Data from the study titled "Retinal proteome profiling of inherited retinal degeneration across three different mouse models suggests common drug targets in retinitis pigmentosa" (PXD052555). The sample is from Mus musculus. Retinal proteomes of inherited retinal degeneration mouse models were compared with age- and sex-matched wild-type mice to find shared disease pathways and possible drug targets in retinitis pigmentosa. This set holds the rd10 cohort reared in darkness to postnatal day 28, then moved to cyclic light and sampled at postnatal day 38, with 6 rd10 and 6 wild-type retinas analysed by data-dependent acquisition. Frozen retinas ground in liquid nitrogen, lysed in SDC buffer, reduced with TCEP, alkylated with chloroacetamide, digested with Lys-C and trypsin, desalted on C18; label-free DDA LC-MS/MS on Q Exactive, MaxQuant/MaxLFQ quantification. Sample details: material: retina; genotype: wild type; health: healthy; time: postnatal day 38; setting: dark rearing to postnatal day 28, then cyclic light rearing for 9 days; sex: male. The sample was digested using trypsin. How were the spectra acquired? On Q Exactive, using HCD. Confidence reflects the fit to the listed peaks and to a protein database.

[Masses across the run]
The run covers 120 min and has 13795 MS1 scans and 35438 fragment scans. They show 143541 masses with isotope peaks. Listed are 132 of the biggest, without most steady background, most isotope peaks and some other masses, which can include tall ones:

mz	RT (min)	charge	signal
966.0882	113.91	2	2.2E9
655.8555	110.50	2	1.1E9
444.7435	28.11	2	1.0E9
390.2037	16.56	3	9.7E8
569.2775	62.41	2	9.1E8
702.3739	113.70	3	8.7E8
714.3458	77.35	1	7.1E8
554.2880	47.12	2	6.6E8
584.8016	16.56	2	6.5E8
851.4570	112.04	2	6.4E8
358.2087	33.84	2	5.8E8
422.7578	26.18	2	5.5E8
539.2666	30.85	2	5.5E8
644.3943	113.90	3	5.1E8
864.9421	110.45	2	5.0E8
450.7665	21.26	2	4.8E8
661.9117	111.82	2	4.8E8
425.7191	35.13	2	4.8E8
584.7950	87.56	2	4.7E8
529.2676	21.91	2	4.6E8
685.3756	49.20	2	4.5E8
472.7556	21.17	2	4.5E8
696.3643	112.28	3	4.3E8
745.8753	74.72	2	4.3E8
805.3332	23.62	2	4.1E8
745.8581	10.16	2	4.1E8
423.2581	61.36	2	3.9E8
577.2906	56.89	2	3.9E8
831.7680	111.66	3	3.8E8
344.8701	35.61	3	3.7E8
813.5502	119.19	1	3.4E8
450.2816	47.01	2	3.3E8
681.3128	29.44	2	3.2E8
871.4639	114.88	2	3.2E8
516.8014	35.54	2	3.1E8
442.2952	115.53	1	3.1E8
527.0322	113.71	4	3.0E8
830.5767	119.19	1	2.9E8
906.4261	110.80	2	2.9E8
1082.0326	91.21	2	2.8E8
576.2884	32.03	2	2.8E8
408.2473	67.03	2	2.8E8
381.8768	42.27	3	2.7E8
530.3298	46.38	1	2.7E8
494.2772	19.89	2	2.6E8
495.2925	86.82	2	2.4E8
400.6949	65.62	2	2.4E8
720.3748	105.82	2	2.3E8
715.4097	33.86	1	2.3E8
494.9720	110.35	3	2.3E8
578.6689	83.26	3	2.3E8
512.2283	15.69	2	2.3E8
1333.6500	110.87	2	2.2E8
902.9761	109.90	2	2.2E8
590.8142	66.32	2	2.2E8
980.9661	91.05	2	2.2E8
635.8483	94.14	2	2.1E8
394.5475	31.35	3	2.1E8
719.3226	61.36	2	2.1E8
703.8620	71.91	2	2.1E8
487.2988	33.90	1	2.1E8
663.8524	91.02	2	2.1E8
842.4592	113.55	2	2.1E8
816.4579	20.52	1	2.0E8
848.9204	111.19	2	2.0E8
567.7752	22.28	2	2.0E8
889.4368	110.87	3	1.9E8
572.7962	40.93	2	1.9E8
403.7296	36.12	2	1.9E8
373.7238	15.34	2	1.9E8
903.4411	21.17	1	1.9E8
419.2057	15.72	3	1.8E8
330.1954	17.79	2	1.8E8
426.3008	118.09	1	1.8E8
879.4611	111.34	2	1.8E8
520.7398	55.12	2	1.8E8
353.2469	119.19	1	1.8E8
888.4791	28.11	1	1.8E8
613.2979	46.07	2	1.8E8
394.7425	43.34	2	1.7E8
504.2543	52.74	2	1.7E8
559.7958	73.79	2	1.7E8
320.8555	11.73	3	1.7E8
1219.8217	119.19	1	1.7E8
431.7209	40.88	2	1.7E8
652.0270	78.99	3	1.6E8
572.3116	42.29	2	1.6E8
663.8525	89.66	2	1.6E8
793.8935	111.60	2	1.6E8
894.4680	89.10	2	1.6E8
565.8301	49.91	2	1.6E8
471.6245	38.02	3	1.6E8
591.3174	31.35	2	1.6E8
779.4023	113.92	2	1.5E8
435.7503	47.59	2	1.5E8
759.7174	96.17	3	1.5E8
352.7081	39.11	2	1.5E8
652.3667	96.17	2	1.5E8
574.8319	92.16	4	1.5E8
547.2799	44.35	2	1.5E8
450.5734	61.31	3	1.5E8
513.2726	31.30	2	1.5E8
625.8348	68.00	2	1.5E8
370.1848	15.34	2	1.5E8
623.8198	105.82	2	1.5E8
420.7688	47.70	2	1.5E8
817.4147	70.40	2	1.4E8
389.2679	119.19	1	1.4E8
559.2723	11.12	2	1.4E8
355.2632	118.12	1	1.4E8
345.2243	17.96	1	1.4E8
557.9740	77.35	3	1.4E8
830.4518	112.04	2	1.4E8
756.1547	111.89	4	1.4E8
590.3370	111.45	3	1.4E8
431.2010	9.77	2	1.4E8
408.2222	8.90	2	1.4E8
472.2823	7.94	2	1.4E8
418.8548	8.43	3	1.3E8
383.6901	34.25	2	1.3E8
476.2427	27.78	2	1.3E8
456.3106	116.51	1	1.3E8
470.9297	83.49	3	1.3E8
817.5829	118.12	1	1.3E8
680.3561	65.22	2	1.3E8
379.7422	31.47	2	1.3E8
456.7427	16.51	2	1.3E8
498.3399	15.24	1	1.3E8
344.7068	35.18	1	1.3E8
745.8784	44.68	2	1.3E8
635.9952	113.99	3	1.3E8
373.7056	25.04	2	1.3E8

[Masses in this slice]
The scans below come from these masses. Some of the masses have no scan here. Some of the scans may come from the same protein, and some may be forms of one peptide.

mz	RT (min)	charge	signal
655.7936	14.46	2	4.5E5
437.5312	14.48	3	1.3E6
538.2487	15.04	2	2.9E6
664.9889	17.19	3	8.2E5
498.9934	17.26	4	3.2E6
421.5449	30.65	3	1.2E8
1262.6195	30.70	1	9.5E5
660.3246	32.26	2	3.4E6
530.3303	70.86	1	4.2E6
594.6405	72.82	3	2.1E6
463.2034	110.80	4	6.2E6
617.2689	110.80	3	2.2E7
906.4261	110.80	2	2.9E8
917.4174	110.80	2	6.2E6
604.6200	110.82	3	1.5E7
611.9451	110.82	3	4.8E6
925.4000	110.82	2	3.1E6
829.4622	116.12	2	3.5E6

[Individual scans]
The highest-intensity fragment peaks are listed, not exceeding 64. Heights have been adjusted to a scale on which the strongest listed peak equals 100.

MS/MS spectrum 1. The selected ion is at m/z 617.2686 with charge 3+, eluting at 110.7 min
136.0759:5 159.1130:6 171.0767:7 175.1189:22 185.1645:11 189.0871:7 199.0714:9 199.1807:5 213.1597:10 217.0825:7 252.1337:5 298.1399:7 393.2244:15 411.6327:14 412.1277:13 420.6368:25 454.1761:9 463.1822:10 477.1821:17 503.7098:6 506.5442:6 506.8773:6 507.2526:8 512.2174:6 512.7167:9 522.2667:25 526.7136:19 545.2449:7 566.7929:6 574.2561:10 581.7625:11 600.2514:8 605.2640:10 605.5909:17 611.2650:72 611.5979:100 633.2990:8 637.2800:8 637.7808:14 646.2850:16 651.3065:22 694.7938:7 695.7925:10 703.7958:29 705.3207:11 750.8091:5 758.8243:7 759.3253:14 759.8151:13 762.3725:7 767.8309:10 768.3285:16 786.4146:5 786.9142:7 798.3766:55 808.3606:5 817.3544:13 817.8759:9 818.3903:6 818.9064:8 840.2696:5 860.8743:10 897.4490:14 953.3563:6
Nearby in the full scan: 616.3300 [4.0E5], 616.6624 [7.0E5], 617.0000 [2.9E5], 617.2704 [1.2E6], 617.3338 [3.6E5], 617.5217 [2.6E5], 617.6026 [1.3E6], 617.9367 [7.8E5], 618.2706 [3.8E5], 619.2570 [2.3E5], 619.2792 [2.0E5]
Ions assigned: y1 175.1189, y3 393.2244, y4 522.2667, y5 651.3065, y6 798.3766, y7 897.4490, y10(2+) 646.2850, y11(2+) 703.7958, y12(2+) 767.8309, y12(3+) 512.2174, y13(2+) 817.3544, y13(3+) 545.2449, y14(2+) 860.8743, y14(3+) 574.2561, b2 217.0825, b7 840.2696, b8 953.3563, y5-H2O 633.2990, y10-H2O(2+) 637.2800, y10-NH3(2+) 637.7808, y11-H2O(2+) 694.7938, y12-H2O(2+) 758.8243, y12-NH3(2+) 759.3253, y13-H2O(2+) 808.3606, b2-H2O 199.0714, b3-H2O 298.1399, a2 189.0871, p-H2O(3+) 611.2650, p-NH3(3+) 611.5979, internal LV-CO 185.1645, internal LV 213.1597, y12(2+) 13C 768.3285
Proposed sequence: ESVQDENLVFEEFAR, carrying a calcium ion in place of two protons (+37.947 Da) at an undetermined site (0.90)

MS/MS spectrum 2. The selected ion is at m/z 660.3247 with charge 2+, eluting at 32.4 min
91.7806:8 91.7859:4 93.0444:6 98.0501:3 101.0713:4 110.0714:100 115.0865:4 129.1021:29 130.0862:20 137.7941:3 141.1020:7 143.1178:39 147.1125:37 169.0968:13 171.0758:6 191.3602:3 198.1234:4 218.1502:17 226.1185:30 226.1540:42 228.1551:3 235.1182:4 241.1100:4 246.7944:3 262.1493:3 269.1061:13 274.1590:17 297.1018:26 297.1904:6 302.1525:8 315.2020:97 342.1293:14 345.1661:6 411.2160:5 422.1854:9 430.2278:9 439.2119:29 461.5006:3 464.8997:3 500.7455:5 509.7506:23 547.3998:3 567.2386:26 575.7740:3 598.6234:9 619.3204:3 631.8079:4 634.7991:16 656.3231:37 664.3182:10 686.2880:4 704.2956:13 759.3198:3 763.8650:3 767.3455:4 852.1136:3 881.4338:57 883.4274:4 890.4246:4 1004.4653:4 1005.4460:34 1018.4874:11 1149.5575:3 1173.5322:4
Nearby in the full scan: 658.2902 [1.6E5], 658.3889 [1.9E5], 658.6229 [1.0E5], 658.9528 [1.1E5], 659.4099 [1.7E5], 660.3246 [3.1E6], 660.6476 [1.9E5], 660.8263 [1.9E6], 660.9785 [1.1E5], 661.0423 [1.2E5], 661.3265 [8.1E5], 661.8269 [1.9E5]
Ions assigned: y1 147.1125, y2 218.1502, y3 315.2020, y4 430.2278, y6 656.3231, y8 881.4338, y9 1018.4874, y9(2+) 509.7506, b2 302.1525, b3 439.2119, b5 664.3182, b7 890.4246, b8 1005.4460, b10 1173.5322, y1-H2O 129.1021, y1-NH3 130.0862, y3-H2O 297.1904, y9-H2O(2+) 500.7455, a1 143.1178, a2 274.1590, a3 411.2160, internal PA-CO 141.1020, internal PA 169.0968, internal PQ-CO 198.1234, internal PQ 226.1185, internal HP 235.1182, internal MH-CO 241.1100, internal MH 269.1061, internal PED 342.1293, internal PQPED 567.2386, immonium Q 101.0713, immonium H 110.0714
Proposed sequence: [+57.0215]-LMHPQPEDPAK (0.60); LM[+57.0215]HPQPEDPAK (0.10)
The doubt is over which residue is modified.

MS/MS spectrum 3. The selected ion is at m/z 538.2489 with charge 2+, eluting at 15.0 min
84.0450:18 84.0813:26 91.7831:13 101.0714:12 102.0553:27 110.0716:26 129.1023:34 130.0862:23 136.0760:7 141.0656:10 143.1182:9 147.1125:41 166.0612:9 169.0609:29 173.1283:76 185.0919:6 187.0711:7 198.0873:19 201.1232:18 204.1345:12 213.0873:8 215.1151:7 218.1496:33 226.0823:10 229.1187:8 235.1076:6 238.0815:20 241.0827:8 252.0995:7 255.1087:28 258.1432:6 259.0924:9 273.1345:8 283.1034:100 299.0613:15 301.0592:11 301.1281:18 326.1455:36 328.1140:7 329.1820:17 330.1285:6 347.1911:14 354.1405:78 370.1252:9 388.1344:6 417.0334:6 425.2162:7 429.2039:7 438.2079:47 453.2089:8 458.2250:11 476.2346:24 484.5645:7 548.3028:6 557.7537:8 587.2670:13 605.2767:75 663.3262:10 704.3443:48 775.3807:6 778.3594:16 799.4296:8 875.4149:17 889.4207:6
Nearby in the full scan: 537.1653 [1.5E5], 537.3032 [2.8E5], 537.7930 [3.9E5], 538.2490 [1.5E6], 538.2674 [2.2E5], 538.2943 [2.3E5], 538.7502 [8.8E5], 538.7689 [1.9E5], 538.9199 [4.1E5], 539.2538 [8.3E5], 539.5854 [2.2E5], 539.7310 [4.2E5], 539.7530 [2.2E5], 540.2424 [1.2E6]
Ions assigned: y1 147.1125, y2 218.1496, y3 347.1911, y4 476.2346, y5 605.2767, y6 704.3443, y7 775.3807, y9 889.4207, b2 187.0711, y1-H2O 129.1023, y1-NH3 130.0862, y2-NH3 201.1232, y3-H2O 329.1820, y4-H2O 458.2250, y5-H2O 587.2670, b2-H2O 169.0609, b3-H2O 226.0823, b4-H2O 283.1034, b5-H2O 354.1405, b6-H2O 453.2089, a1 102.0553, internal VE 229.1187, internal EE-H2O 241.0827, internal EE 259.0924, internal EEA 330.1285, internal EEE-H2O 370.1252, internal EEE 388.1344, immonium E-H2O 84.0450, immonium K-NH3 84.0813
Proposed sequence: EGGGAVEEEAK (0.99)

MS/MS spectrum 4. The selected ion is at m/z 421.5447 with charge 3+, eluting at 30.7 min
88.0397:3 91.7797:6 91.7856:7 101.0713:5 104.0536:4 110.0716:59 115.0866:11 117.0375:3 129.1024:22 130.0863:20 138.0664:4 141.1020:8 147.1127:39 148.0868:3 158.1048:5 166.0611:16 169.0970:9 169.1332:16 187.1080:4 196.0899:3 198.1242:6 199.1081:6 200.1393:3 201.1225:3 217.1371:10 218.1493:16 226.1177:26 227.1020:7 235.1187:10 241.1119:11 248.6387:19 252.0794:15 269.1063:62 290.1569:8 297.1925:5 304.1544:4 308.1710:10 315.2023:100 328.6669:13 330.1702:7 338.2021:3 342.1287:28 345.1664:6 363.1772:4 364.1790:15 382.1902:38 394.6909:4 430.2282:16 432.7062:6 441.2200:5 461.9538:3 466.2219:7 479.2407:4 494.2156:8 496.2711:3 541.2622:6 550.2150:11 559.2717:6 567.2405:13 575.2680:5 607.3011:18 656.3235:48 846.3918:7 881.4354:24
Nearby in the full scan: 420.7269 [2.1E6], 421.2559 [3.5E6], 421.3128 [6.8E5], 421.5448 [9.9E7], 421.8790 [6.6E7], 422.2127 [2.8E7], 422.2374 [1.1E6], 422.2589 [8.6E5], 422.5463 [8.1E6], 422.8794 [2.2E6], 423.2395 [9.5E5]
Ions assigned: y1 147.1127, y2 218.1493, y3 315.2023, y3(2+) 158.1048, y4 430.2282, y5 559.2717, y6 656.3235, y6(2+) 328.6669, y8 881.4354, y8(2+) 441.2200, y10(2+) 575.2680, b3 382.1902, b4 479.2407, b5 607.3011, b5(2+) 304.1544, y1-H2O 129.1024, y1-NH3 130.0863, y2-H2O 200.1393, y2-NH3 201.1225, y3-H2O 297.1925, y5-H2O 541.2622, y8-NH3(2+) 432.7062, b3-H2O 364.1790, a2 217.1371, internal PA-CO 141.1020, internal PA 169.0970, internal PQ-CO 198.1242, internal PE-CO 199.1081, internal PQ 226.1177, internal PE 227.1020, internal HP 235.1187, internal MH-CO 241.1119, internal MH 269.1063, internal PED 342.1287, internal HPQ 363.1772, internal MHPQ 494.2156, internal PQPED 567.2405, immonium D 88.0397, immonium Q 101.0713, immonium M 104.0536, immonium H 110.0716
Proposed sequence: LMHPQPEDPAK (0.99)

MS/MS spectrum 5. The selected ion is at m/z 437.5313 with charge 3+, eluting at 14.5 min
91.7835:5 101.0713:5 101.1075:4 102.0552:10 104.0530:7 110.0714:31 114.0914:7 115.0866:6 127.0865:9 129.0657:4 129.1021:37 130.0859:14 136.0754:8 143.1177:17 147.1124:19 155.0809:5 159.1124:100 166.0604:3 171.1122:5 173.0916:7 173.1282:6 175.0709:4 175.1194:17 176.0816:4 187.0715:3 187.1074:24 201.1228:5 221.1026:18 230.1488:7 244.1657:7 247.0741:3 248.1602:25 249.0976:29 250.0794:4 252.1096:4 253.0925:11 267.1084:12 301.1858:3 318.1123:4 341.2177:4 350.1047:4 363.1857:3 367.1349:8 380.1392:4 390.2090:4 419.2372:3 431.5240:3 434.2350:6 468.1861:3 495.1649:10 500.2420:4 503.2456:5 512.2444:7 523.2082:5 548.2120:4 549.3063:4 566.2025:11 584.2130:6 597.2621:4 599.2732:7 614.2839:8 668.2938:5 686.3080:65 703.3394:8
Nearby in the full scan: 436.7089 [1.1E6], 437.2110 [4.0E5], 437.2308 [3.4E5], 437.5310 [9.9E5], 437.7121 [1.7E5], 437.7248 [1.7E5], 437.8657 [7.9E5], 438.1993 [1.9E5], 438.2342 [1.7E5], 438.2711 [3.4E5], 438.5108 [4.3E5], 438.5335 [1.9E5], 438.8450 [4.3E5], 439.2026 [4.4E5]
Ions assigned: y1 147.1124, y2 248.1602, y3 363.1857, y4 500.2420, y5 614.2839, b2 267.1084, b5 584.2130, y1-H2O 129.1021, y1-NH3 130.0859, y2-H2O 230.1488, y3-H2O(2+) 173.0916, y5-NH3 597.2621, b2-H2O 249.0976, b3-H2O 380.1392, b4-H2O 495.1649, b5-H2O 566.2025, b9-H2O(2+) 523.2082, a1 102.0552, p-H2O(3+) 431.5240, internal MDA 318.1123, internal NHD 367.1349, internal NHDT 468.1861, immonium K 101.1075, immonium M 104.0530, immonium H 110.0714
Proposed sequence: EHMDAINHDTK (0.99)

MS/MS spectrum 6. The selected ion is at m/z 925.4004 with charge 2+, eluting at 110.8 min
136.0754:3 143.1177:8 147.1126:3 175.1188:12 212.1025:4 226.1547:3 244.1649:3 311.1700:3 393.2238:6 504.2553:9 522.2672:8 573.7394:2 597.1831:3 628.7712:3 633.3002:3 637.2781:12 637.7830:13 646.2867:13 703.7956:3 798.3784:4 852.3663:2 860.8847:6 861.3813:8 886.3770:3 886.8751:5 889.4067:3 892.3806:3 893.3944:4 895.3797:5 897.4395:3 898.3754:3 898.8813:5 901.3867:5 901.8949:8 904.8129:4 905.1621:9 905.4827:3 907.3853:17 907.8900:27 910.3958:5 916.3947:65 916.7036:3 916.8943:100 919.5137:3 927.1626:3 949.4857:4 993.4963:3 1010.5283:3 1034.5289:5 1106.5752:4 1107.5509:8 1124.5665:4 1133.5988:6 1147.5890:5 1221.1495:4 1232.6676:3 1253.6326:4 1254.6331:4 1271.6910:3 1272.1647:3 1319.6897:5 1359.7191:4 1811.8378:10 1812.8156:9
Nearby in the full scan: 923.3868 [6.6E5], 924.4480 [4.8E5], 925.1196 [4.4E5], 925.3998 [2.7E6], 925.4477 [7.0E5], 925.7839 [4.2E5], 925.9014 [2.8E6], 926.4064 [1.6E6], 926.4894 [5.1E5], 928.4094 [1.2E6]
Ions assigned: none made
Proposed sequence: no reliable match

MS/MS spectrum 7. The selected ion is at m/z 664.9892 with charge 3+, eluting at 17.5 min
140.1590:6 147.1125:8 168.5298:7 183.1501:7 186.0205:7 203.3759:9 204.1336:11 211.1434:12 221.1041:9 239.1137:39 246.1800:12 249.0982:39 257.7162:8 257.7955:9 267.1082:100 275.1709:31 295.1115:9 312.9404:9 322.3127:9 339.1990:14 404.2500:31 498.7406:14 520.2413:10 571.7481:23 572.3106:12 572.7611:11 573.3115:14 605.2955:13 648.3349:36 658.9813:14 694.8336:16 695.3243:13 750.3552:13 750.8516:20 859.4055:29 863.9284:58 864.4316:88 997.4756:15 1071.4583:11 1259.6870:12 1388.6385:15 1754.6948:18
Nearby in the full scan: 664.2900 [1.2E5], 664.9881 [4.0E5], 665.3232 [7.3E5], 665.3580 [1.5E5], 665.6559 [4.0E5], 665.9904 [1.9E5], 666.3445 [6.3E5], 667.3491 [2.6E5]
Ions assigned: y1 147.1125, y2 204.1336, y3 275.1709, y6 572.3106, y9 859.4055, y10(2+) 498.7406, y14 1388.6385, y14(2+) 694.8336, y17(2+) 863.9284, b2 267.1082, b5 605.2955, b9 997.4756, y15-NH3(2+) 750.3552, b2-H2O 249.0982, b14-H2O(2+) 750.8516, a2 239.1137, p-H2O(3+) 658.9813, internal PL-CO 183.1501, internal PL 211.1434, internal PLQ 339.1990, y17(2+) 13C 864.4316
Proposed sequence: HEPLQPSAHHSAEPAEAGK (0.90)

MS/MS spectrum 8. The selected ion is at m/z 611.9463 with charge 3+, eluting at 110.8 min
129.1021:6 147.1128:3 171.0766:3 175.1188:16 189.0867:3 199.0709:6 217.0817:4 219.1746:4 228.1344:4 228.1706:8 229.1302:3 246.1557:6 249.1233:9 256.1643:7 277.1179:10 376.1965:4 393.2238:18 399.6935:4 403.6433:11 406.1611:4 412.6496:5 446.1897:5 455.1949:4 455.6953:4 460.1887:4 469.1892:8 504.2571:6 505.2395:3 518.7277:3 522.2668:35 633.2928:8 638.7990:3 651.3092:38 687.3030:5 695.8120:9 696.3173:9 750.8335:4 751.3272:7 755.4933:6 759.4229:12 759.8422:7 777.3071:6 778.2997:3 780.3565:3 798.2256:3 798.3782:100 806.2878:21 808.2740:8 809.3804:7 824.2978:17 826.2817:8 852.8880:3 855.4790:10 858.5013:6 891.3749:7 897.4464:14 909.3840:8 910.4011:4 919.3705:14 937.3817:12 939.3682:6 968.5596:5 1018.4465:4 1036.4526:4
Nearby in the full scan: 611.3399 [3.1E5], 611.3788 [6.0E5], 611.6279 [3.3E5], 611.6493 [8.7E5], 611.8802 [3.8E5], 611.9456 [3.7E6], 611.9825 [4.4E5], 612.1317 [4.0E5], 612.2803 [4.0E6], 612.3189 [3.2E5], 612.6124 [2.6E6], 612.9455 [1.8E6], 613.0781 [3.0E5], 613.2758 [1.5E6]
Against scan 1, the neutral mass is about 15.97 Da lighter. Recurring here: scan 1's b2, y1, y3, y4, y5, y6 and y7. Moved by the same mass, divided by the ion's charge: scan 1's b7 to 824.2978, b8 to 937.3817, y11(2+) to 695.8120, y12(2+) to 759.8422, y13(2+) to 809.3804.
Ions assigned: y1 175.1188, y2 246.1557, y3 393.2238, y4 522.2668, y5 651.3092, y6 798.3782, y6(2+) 399.6935, y7 897.4464, y11(2+) 695.8120, y12(2+) 759.8422, y13(2+) 809.3804, y14(2+) 852.8880, b2 217.0817, b7 824.2978, b8 937.3817, b9 1036.4526, y2-NH3 229.1302, y3-NH3 376.1965, y4-H2O 504.2571, y4-NH3 505.2395, y5-H2O 633.2928, y11-NH3(2+) 687.3030, y12-H2O(2+) 750.8335, y12-NH3(2+) 751.3272, b2-H2O 199.0709, b7-H2O 806.2878, b8-H2O 919.3705, b9-H2O 1018.4465, a2 189.0867, internal VQ 228.1344, internal FE-CO 249.1233, internal FE 277.1179, internal FEE 406.1611, y11(2+) 13C 696.3173
Proposed sequence: ESVQDENLVFEEFAR, carrying a sodium ion in place of a proton (+21.982 Da) at an undetermined site (0.90)

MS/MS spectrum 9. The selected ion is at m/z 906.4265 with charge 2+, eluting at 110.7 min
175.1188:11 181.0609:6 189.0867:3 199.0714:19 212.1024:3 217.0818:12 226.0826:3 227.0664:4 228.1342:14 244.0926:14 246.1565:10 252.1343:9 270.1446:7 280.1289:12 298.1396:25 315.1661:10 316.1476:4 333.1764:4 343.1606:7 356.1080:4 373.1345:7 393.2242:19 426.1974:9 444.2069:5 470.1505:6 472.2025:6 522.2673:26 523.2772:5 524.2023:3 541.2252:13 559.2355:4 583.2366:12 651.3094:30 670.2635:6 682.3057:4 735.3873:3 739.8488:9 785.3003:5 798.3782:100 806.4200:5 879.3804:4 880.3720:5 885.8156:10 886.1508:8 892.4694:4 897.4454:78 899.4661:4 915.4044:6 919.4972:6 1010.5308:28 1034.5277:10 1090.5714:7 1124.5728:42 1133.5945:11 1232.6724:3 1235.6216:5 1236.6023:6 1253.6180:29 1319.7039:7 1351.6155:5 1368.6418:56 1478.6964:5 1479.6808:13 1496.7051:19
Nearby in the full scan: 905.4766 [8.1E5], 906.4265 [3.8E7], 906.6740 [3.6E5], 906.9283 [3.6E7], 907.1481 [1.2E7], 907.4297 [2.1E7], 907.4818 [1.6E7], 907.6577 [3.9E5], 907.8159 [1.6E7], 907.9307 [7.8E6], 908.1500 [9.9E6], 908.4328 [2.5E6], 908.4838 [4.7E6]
Relative to scan 8, the neutral mass is about 21.98 Da lighter. The peaks in common include scan 8's b2, y1, y2, y3, y4, y5, y6 and y7. Shifted by that mass: scan 8's b8 to 915.4044.
Ions assigned: y1 175.1188, y2 246.1565, y3 393.2242, y4 522.2673, y5 651.3094, y6 798.3782, y7 897.4454, y8 1010.5308, y9 1124.5728, y10 1253.6180, y11 1368.6418, y12 1496.7051, b2 217.0818, b3 316.1476, b4 444.2069, b5 559.2355, b8 915.4044, y11-NH3 1351.6155, y12-H2O 1478.6964, y12-NH3 1479.6808, y12-H2O(2+) 739.8488, b2-H2O 199.0714, b3-H2O 298.1396, b4-H2O 426.1974, b5-H2O 541.2252, b6-H2O 670.2635, b7-NH3 785.3003, a2 189.0867, internal VQ 228.1342, internal QD 244.0926, internal SVQ 315.1661, internal VQD 343.1606, internal QDE 373.1345, internal VQDE 472.2025
Proposed sequence: ESVQDENLVFEEFAR (0.99)

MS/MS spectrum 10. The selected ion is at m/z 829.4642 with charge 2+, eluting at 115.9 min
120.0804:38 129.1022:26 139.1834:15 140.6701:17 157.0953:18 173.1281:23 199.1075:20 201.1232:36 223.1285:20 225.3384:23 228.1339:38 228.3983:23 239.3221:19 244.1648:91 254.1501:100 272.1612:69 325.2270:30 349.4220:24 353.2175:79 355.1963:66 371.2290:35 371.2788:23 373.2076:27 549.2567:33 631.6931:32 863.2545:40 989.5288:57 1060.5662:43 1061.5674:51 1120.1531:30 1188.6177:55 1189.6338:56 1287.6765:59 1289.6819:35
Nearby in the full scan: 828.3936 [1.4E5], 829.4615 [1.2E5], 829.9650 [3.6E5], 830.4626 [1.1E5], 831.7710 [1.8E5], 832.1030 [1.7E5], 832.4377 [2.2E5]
Ions assigned: y2 244.1648, y3 373.2076, y8 989.5288, y9 1060.5662, y10 1188.6177, b3 272.1612, b4 371.2290, y1-H2O 129.1022, y3-H2O 355.1963, b3-H2O 254.1501, b4-H2O 353.2175, internal TV-CO 173.1281, internal TV 201.1232, internal VQ 228.1339, immonium F 120.0804, y9 13C 1061.5674
Proposed sequence: GLTVVQAFQELVEPK (0.99)

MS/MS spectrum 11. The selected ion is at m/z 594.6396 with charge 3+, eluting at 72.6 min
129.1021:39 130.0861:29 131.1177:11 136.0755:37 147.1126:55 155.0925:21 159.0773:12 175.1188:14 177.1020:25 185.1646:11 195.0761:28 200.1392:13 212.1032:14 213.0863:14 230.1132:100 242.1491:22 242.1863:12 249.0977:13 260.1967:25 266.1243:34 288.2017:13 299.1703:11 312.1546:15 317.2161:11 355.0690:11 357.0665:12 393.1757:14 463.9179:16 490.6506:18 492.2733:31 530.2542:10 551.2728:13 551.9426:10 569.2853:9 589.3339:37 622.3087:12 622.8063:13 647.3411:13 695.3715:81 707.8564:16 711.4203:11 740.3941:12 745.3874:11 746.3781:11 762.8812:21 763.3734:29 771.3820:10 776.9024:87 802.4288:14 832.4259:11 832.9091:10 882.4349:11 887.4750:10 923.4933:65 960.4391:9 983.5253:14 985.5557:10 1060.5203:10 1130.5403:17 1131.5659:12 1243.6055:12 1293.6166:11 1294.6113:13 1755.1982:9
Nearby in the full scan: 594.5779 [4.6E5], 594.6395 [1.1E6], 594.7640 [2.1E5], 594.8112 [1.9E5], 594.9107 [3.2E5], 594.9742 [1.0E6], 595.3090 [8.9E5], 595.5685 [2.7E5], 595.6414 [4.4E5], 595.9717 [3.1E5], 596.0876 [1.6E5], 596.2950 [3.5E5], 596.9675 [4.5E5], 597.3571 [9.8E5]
Ions assigned: y1 147.1126, y2 260.1967, y10(2+) 589.3339, y12(2+) 695.3715, y12(3+) 463.9179, y13(2+) 776.9024, b2 230.1132, b3 393.1757, y1-H2O 129.1021, y1-NH3 130.0861, y2-H2O 242.1863, y14-NH3(2+) 832.4259, b2-H2O 212.1032, b2-NH3 213.0863, internal PDV 312.1546, immonium Y 136.0755
Proposed sequence: TQYPDVYAREEVALK (0.90)

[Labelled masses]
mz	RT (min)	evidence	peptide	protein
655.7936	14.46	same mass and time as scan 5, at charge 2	EHMDAINHDTK	Smc3
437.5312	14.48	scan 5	EHMDAINHDTK	Smc3
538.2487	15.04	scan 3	EGGGAVEEEAK	Smarcc2
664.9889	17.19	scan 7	HEPLQPSAHHSAEPAEAGK	Mecp2
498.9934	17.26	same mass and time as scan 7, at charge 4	HEPLQPSAHHSAEPAEAGK	Mecp2
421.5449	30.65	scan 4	LMHPQPEDPAK	Sag
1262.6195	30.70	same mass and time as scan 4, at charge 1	LMHPQPEDPAK	Sag
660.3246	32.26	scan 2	[+57.0215]-LMHPQPEDPAK (uncertain)	Sag, if the peptide is right
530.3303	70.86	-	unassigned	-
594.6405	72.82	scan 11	TQYPDVYAREEVALK	Crx
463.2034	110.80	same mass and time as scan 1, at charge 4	ESVQDENLVFEEFAR, carrying a calcium ion in place of two protons (+37.947 Da) at an undetermined site	Sag
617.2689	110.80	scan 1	ESVQDENLVFEEFAR with a calcium ion in place of two protons (+37.947 Da); the site is not settled	Sag
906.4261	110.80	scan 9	ESVQDENLVFEEFAR	Sag
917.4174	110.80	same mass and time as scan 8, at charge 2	ESVQDENLVFEEFAR and a sodium ion in place of a proton (+21.982 Da), position not fixed by the fragments	Sag
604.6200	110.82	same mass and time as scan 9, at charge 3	ESVQDENLVFEEFAR	Sag
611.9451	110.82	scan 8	ESVQDENLVFEEFAR plus a sodium ion in place of a proton (+21.982 Da), site not determined	Sag
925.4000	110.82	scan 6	unassigned	-
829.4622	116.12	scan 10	GLTVVQAFQELVEPK	Fdps

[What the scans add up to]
- Scans 1, 4, 8 and 9: 2 peptides of S-arrestin (Sag, P20443). These scans cover residues 356-381 of its 403 residues. Scan 2 may belong here too.